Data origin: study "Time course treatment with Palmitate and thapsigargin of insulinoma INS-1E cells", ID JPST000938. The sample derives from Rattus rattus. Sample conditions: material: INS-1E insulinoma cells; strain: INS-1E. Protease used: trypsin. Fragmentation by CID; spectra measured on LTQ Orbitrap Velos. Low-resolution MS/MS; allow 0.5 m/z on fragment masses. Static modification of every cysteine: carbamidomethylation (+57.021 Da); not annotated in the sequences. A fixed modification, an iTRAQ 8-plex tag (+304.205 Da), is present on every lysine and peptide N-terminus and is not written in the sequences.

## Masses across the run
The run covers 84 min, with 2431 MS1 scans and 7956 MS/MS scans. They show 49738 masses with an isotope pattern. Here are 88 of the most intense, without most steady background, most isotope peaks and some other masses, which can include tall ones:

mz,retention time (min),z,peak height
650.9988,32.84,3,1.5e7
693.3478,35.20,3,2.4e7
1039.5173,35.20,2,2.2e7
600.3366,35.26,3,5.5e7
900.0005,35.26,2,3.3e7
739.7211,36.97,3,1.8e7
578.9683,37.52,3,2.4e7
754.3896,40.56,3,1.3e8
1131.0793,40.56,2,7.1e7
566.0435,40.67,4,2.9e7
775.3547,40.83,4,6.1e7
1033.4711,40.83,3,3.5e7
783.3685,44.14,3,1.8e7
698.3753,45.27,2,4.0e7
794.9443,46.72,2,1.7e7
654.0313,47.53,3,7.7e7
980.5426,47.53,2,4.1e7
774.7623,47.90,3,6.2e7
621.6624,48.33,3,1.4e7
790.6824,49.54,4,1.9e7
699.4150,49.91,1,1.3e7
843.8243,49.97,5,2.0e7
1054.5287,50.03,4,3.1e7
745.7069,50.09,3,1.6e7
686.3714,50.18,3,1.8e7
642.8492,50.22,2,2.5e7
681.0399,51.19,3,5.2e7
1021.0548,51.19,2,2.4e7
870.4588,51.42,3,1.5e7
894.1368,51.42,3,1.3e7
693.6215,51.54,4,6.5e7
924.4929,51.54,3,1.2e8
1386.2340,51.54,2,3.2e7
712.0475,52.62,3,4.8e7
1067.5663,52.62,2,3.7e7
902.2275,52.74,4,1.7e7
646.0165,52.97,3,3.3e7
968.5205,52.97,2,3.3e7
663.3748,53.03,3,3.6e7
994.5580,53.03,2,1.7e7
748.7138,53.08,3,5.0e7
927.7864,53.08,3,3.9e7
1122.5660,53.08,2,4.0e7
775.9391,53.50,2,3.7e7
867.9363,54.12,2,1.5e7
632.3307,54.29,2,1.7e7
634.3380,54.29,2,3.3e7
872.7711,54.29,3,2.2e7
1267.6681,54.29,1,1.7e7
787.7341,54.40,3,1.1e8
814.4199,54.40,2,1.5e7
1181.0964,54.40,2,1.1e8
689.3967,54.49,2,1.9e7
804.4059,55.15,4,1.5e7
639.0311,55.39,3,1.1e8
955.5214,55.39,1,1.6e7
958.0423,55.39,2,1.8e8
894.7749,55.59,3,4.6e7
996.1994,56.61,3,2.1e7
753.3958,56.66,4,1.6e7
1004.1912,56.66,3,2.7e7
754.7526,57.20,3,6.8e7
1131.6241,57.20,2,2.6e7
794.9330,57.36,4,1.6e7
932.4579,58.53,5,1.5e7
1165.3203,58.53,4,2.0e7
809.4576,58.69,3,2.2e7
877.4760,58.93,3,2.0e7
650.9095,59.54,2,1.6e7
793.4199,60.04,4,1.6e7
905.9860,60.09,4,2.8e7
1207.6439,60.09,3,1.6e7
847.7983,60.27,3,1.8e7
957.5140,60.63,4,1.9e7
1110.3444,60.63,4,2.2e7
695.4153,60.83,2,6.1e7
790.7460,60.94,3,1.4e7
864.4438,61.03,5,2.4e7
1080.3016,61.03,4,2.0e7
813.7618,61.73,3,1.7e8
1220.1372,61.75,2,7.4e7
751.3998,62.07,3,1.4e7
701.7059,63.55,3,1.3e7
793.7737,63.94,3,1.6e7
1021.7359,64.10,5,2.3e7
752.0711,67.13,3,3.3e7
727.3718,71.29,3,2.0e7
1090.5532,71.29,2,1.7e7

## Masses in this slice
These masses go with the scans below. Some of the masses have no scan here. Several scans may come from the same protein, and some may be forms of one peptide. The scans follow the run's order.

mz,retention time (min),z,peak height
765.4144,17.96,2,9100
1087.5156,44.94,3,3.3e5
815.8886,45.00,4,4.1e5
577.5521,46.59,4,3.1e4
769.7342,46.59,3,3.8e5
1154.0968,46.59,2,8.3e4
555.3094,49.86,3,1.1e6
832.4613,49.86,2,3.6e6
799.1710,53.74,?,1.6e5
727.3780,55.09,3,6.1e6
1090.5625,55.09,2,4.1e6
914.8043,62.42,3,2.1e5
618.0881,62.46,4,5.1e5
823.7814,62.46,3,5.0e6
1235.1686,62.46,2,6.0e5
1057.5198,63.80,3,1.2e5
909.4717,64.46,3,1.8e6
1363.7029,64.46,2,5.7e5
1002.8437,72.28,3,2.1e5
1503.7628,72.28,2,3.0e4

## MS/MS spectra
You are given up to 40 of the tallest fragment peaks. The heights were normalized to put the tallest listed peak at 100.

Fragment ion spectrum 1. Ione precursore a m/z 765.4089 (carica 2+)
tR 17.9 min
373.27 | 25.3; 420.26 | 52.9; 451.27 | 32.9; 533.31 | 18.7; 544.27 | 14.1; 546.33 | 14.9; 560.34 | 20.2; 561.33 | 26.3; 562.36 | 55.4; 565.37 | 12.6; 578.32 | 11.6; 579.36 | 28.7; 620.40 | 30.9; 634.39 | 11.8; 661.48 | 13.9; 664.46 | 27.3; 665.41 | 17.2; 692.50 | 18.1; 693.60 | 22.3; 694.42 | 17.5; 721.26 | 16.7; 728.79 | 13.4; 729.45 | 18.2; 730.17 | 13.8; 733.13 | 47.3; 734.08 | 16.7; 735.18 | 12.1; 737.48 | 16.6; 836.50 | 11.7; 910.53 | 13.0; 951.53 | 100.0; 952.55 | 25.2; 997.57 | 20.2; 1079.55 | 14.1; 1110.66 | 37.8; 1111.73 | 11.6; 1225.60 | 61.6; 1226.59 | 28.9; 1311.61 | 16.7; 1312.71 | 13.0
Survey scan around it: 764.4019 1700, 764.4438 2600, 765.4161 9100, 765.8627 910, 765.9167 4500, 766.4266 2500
Interpretation: DLSSEDQK
Posterior probability: 0.75
Close rivals: none found
Explained peaks:
b1: 420.26
y1: 451.27
b2: 533.31
y2-H2O: 561.33
y2-NH3: 562.36
y2: 579.36
b3: 620.40
y3: 694.42
b5: 836.50
y5: 910.53
b6: 951.53
b6 M+1: 952.55
y6: 997.57
b7: 1079.55
y7: 1110.66
y7 M+1: 1111.73

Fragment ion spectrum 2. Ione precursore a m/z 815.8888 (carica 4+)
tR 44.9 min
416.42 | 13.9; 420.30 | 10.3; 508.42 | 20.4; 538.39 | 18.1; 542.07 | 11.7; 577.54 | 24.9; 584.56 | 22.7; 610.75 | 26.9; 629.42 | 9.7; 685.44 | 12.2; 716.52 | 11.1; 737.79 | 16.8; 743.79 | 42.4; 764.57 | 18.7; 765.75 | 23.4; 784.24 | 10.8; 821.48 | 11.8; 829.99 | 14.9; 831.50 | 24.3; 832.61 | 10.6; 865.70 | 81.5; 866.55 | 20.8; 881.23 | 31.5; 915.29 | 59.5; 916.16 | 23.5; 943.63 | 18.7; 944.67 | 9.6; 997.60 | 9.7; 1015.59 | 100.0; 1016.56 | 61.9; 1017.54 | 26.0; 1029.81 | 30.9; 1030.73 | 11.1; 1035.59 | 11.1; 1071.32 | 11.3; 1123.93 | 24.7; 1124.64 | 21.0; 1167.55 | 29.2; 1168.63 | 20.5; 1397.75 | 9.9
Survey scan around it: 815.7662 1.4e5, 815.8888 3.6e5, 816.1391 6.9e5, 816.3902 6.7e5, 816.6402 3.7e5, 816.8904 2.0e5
Interpretation: DM(+15.99)PHPLAGSSSEEAVGGDSTPSPDLLM(+15.99)AR
Posterior probability: 0.90
Close rivals: none found
Explained peaks:
y7²⁺: 416.42
b1: 420.30
y9²⁺: 508.42
b7²⁺: 542.07
b13²⁺: 829.99
y7: 831.50
y7 M+1: 832.61
b14²⁺: 865.70
b15²⁺: 915.29
b16²⁺: 943.63
y9-H2O: 997.60
y9: 1015.59
y9 M+1: 1016.56
b18²⁺: 1029.81
b20²⁺: 1123.93

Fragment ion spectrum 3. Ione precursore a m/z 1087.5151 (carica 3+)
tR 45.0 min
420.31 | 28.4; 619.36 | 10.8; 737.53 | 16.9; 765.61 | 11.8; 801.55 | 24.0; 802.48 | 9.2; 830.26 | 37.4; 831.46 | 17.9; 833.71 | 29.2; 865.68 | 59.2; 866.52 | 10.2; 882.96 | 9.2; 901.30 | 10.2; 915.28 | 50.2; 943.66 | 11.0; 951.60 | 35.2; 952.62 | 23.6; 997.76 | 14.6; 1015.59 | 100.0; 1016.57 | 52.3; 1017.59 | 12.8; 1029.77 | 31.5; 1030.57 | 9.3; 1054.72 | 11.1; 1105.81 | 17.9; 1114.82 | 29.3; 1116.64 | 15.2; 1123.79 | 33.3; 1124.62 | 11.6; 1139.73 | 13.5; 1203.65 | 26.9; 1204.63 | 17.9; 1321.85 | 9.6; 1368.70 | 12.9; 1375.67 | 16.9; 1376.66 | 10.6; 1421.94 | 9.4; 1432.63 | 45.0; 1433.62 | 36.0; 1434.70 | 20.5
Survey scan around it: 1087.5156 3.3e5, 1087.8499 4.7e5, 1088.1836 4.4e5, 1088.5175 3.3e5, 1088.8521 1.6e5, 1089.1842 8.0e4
Same neutral mass as scan 2, in a different charge state and at about the same time. Shared peaks include that scan's b13²⁺, b14²⁺, b15²⁺, b16²⁺, b18²⁺, b20²⁺, y7 and y9.
Interpretation: DM(+15.99)PHPLAGSSSEEAVGGDSTPSPDLLM(+15.99)AR
Posterior probability: 0.99
Close rivals: none found
Explained peaks:
b1: 420.31
y5: 619.36
b12²⁺: 765.61
b4: 801.55
b4 M+1: 802.48
b13²⁺: 830.26
y7: 831.46
b14²⁺: 865.68
b15²⁺: 915.28
b16²⁺: 943.66
y9: 1015.59
y9 M+1: 1016.57
b18²⁺: 1029.77
b20-H2O²⁺: 1114.82
y10: 1116.64
b20²⁺: 1123.79
b8: 1139.73
y11: 1203.65
y11 M+1: 1204.63
b24²⁺: 1321.85
y13: 1375.67
y13 M+1: 1376.66
y14: 1432.63
y14 M+1: 1433.62

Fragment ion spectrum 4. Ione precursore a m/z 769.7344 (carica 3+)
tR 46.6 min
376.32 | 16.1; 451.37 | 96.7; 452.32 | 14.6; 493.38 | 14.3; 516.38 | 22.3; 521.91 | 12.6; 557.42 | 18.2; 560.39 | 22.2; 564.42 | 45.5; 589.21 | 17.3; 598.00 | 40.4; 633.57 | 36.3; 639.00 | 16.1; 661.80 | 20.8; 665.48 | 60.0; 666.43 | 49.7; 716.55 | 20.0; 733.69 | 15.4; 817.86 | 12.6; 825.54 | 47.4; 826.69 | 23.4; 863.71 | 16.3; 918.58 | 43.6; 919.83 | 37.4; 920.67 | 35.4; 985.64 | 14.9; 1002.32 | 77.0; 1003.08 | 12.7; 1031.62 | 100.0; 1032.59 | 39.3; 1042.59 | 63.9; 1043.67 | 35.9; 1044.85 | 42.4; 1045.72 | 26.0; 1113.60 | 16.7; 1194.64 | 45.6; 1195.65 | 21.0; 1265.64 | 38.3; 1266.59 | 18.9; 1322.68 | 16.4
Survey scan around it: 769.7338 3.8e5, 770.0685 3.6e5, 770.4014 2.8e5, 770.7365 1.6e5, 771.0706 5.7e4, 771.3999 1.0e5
Interpretation: AALN(+0.98)GADIYAGCCTLK
Posterior probability: 0.90
Close rivals: none found
Explained peaks:
b1: 376.32
y1: 451.37
y1 M+1: 452.32
y5²⁺: 493.38
b8²⁺: 516.38
y6²⁺: 521.91
y7²⁺: 557.42
b3: 560.39
y2: 564.42
b9²⁺: 598.00
b10²⁺: 633.57
y8²⁺: 639.00
b11²⁺: 661.80
y3: 665.48
y4: 825.54
y4 M+1: 826.69
b14-H2O²⁺: 863.71
b7: 918.58
y5: 985.64
b8: 1031.62
b8 M+1: 1032.59
y6: 1042.59
y6 M+1: 1043.67
y7: 1113.60
b9: 1194.64
b9 M+1: 1195.65
b10: 1265.64
b10 M+1: 1266.59
b11: 1322.68

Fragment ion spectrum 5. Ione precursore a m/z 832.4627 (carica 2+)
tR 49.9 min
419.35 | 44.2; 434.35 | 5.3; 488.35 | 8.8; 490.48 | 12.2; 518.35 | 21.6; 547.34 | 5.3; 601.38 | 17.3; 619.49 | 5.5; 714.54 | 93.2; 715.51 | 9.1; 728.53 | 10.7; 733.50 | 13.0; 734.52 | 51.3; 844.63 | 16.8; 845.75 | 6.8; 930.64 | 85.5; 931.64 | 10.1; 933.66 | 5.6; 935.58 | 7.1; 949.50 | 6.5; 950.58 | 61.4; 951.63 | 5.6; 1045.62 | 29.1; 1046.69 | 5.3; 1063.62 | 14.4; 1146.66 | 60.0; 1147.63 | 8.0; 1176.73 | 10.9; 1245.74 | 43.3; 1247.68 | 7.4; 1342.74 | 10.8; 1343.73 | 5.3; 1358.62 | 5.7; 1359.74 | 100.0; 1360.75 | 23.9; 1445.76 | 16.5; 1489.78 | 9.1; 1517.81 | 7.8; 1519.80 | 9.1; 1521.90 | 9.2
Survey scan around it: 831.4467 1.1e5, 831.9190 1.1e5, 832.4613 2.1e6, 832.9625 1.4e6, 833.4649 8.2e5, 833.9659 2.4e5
Interpretation: NVTDTDILALER
Posterior probability: 0.99
Close rivals: none found
Explained peaks:
b1: 419.35
y4: 488.35
a2: 490.48
b2: 518.35
y5 or b3-H2O: 601.38
b3: 619.49
y6: 714.54
y6 M+1: 715.51
b4: 734.52
y8: 930.64
y8 M+1: 931.64
b6-NH3: 933.66
b6: 950.58
b6 M+1: 951.63
y9: 1045.62
b7: 1063.62
y10: 1146.66
y10 M+1: 1147.63
b8: 1176.73
y11: 1245.74
b9: 1247.68
b10-H2O: 1342.74
b11: 1489.78

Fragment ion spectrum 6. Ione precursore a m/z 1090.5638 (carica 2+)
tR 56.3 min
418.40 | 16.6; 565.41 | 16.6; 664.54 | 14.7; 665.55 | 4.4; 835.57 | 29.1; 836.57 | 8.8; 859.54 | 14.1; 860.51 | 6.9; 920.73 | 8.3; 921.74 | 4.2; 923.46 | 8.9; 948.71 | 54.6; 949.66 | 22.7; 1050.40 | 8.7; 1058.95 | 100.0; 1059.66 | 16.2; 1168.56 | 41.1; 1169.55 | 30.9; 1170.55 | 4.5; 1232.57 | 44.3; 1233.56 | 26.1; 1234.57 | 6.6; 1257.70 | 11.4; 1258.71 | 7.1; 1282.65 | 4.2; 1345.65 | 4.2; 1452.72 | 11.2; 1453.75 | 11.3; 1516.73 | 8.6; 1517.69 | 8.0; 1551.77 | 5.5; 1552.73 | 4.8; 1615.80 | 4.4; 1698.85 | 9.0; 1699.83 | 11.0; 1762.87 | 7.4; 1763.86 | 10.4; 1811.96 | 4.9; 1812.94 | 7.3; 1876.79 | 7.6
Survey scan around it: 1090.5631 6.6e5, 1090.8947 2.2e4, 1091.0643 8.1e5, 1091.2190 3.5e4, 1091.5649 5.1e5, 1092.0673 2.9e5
Interpretation: LFVGNLPPDITEEEM(+15.99)R
Posterior probability: 0.90
Close rivals: none found
Explained peaks:
b1: 418.40
b2: 565.41
b3: 664.54
b3 M+1: 665.55
b5: 835.57
b5 M+1: 836.57
a6: 920.73
y7: 923.46
b6: 948.71
b6 M+1: 949.66
y10: 1232.57
y10 M+1: 1233.56
b9: 1257.70
b9 M+1: 1258.71
y11: 1345.65
b11-H2O: 1453.75
y13: 1516.73
y13 M+1: 1517.69
y14: 1615.80
y15: 1762.87

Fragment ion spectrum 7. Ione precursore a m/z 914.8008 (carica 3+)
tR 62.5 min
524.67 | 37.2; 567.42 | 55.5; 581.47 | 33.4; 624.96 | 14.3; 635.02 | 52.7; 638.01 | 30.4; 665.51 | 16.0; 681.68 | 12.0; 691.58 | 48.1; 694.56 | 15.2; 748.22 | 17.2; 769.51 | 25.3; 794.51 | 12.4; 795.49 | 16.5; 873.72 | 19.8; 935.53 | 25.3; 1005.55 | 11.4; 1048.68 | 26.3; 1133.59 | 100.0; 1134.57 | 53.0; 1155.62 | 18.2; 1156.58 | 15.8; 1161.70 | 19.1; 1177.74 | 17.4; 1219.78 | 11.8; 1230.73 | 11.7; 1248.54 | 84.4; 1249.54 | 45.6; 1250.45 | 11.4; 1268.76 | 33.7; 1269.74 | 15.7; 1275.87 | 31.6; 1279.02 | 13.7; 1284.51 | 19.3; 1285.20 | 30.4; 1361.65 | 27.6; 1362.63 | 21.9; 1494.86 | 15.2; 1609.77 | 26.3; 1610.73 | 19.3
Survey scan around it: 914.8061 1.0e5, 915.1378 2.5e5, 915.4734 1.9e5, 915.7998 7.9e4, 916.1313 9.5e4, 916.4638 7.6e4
Interpretation: ATEYP(+15.99)CLLILDPQNEFETLR
Posterior probability: 0.40
Close rivals: none found
Explained peaks:
y9²⁺: 567.42
y10²⁺: 624.96
b8²⁺: 635.02
y5: 665.51
y11²⁺: 681.68
b9²⁺: 691.58
b10²⁺: 748.22
b4: 769.51
y6 or y13²⁺: 794.51
y9: 1133.59
y9 M+1: 1134.57
b7: 1155.62
b7 M+1: 1156.58
b17²⁺: 1177.74
y10: 1248.54
y10 M+1: 1249.54
b8: 1268.76
b8 M+1: 1269.74
b19-H2O²⁺: 1275.87
b19²⁺: 1284.51
y11: 1361.65
y11 M+1: 1362.63
b10: 1494.86
b11: 1609.77
b11 M+1: 1610.73

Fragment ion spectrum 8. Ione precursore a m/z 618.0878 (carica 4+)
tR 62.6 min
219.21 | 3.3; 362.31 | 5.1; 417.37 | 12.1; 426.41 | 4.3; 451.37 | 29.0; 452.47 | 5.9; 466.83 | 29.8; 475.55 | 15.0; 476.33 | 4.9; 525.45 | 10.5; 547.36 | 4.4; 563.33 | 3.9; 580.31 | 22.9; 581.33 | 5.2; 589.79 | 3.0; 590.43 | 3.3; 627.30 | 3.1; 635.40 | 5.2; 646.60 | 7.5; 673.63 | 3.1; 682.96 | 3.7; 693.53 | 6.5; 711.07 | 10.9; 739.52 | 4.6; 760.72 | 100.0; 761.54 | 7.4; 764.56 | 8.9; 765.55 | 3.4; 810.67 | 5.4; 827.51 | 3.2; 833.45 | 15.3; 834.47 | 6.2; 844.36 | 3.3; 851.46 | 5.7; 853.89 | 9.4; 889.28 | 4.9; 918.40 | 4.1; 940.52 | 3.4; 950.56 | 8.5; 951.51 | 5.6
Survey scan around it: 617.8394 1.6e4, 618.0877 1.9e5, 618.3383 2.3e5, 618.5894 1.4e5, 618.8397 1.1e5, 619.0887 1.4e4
Interpretation: GLCESVVEADLVEALEK
Posterior probability: 0.99
Close rivals: none found
Explained peaks:
b1: 362.31
y1: 451.37
y1 M+1: 452.47
b7²⁺: 525.45
y2: 580.31
y2 M+1: 581.33
b8²⁺: 589.79
b3: 635.40
y9²⁺: 646.60
b10²⁺: 682.96
y3: 693.53
y10²⁺: 711.07
b11²⁺: 739.52
y11²⁺: 760.72
y4: 764.56
y4 M+1: 765.55
b5-H2O: 833.45
b5-H2O M+1: 834.47
b5: 851.46
y13²⁺ or b13²⁺: 853.89
b6: 950.56
b6 M+1: 951.51

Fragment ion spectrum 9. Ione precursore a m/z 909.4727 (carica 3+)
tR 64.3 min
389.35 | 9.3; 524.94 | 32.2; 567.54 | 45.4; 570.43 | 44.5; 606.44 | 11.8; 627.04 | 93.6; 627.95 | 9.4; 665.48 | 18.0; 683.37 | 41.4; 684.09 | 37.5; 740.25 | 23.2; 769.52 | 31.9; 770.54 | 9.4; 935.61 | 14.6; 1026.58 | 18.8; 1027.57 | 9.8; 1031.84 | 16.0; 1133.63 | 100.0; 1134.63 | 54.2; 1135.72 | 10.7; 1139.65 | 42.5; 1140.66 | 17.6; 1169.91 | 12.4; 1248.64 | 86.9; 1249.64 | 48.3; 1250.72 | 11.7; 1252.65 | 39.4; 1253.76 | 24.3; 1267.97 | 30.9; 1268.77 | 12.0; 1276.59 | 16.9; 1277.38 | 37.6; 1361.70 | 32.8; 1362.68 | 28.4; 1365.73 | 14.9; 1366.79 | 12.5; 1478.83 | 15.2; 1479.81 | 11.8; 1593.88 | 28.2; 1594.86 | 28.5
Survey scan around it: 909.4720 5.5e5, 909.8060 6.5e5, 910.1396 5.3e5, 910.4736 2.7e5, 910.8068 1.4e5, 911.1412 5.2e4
Interpretation: ATEYPCLLILDPQNEFETLR
Posterior probability: 0.99
Close rivals: none found
Explained peaks:
y3: 389.35
y9²⁺: 567.54
b7²⁺: 570.43
b3: 606.44
b8²⁺: 627.04
y5: 665.48
b10²⁺: 740.25
b4: 769.52
b4 M+1: 770.54
b6: 1026.58
b6 M+1: 1027.57
b15²⁺: 1031.84
y9: 1133.63
y9 M+1: 1134.63
b7: 1139.65
b7 M+1: 1140.66
b17²⁺: 1169.91
y10: 1248.64
y10 M+1: 1249.64
b8: 1252.65
b8 M+1: 1253.76
b19-H2O²⁺: 1267.97
b19²⁺: 1276.59
y11: 1361.70
y11 M+1: 1362.68
b9: 1365.73
b9 M+1: 1366.79
b10: 1478.83
b10 M+1: 1479.81
b11: 1593.88
b11 M+1: 1594.86

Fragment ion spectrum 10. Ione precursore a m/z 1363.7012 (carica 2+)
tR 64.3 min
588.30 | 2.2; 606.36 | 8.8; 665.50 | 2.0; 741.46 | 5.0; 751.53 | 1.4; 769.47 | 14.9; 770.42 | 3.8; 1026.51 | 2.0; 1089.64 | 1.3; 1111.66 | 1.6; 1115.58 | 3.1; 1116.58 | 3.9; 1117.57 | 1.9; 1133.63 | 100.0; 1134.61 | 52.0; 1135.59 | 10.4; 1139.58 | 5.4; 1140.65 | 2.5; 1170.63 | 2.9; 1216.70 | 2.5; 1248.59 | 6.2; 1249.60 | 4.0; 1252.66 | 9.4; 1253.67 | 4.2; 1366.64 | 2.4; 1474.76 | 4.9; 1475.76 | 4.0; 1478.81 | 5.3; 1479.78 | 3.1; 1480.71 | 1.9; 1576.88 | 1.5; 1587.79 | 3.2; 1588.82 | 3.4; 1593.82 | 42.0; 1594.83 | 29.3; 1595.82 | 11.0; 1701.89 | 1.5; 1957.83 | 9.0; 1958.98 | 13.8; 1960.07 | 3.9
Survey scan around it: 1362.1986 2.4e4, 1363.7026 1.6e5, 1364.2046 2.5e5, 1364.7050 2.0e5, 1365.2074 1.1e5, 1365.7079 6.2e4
Same neutral mass as scan 9, in a different charge state and at about the same time. Recurring here: scan 9's b6, b7, b8, b10, b11, y5, y9 and y10.
Interpretation: ATEYPCLLILDPQNEFETLR
Posterior probability: 0.90
Close rivals: none found
Explained peaks:
b3-H2O: 588.30
b3: 606.36
y5: 665.50
a4: 741.46
b4: 769.47
b4 M+1: 770.42
b6: 1026.51
y9-H2O: 1115.58
y9: 1133.63
y9 M+1: 1134.61
b7: 1139.58
b7 M+1: 1140.65
y10: 1248.59
y10 M+1: 1249.60
b8: 1252.66
b8 M+1: 1253.67
y12: 1474.76
y12 M+1: 1475.76
b10: 1478.81
b10 M+1: 1479.78
y13: 1587.79
y13 M+1: 1588.82
b11: 1593.82
b11 M+1: 1594.83
y16: 1957.83

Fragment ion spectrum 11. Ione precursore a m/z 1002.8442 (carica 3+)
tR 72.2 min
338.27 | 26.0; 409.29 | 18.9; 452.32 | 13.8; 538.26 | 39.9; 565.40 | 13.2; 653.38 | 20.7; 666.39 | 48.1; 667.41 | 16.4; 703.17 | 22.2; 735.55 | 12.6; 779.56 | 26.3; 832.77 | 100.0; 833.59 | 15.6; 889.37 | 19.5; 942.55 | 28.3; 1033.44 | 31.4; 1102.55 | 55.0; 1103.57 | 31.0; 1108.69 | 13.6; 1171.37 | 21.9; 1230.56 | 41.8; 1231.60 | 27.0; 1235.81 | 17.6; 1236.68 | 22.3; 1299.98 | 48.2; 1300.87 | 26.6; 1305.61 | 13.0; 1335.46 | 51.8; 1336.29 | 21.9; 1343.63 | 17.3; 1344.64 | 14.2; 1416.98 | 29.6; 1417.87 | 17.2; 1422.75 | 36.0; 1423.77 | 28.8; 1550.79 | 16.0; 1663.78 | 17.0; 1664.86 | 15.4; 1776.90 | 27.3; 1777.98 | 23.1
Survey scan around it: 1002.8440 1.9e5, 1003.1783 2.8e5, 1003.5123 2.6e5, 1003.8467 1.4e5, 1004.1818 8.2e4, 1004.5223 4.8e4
Interpretation: FLGLDEEQSVQLLQCYLQEAYR
Posterior probability: 0.99
Close rivals: none found
Explained peaks:
y2: 338.27
y3: 409.29
b1: 452.32
y4: 538.26
b2: 565.40
y5: 666.39
y5 M+1: 667.41
b4: 735.55
y6: 779.56
b12²⁺: 832.77
b13²⁺: 889.37
y7: 942.55
b15²⁺: 1033.44
y8: 1102.55
y8 M+1: 1103.57
b7: 1108.69
b17²⁺: 1171.37
y9: 1230.56
y9 M+1: 1231.60
b8: 1236.68
b19²⁺: 1299.98
b9-H2O: 1305.61
b20²⁺: 1335.46
y10: 1343.63
y10 M+1: 1344.64
b21²⁺: 1416.98
b10: 1422.75
b10 M+1: 1423.77
b11: 1550.79
b12: 1663.78
b12 M+1: 1664.86
b13: 1776.90
b13 M+1: 1777.98

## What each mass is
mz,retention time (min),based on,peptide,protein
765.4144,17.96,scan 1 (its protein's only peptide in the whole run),DLSSEDQK (uncertain),"Aggf1, if the peptide is right (rests on one peptide)"
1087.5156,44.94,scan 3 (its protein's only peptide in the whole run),DM(+15.99)PHPLAGSSSEEAVGGDSTPSPDLLM(+15.99)AR,Snx30 (rests on one peptide)
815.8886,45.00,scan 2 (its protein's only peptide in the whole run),DM(+15.99)PHPLAGSSSEEAVGGDSTPSPDLLM(+15.99)AR,Snx30 (rests on one peptide)
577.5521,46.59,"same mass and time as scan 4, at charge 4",AALN(+0.98)GADIYAGCCTLK,Hnrnpll
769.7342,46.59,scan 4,AALN(+0.98)GADIYAGCCTLK,Hnrnpll
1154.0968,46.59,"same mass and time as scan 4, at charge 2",AALN(+0.98)GADIYAGCCTLK,Hnrnpll
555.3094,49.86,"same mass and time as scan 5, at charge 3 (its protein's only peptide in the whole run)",NVTDTDILALER,Gpr89b (rests on one peptide)
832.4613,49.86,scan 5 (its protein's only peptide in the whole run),NVTDTDILALER,Gpr89b (rests on one peptide)
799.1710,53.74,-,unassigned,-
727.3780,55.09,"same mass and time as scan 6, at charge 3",LFVGNLPPDITEEEM(+15.99)R,Nono
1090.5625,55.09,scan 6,LFVGNLPPDITEEEM(+15.99)R,Nono
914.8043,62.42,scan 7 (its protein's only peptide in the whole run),ATEYP(+15.99)CLLILDPQNEFETLR (only a guess),"Tbc1d13, if the peptide is right (rests on one peptide)"
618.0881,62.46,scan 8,GLCESVVEADLVEALEK,Hnrnpll
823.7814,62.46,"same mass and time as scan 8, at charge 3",GLCESVVEADLVEALEK,Hnrnpll
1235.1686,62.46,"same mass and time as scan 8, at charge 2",GLCESVVEADLVEALEK,Hnrnpll
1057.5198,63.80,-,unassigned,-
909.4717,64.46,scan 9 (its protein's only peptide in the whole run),ATEYPCLLILDPQNEFETLR,Tbc1d13 (rests on one peptide)
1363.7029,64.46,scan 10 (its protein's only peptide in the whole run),ATEYPCLLILDPQNEFETLR,Tbc1d13 (rests on one peptide)
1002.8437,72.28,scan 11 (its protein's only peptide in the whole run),FLGLDEEQSVQLLQCYLQEAYR,Nup188 (rests on one peptide)
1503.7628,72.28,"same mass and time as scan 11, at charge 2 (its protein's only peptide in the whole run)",FLGLDEEQSVQLLQCYLQEAYR,Nup188 (rests on one peptide)

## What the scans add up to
- Scans 4 and 8: 2 peptides of Heterogeneous nuclear ribonucleoprotein L-like (Hnrnpll, A0ABK0M262, Rattus norvegicus). These scans cover residues 131-147 and 272-287 of its 591 residues.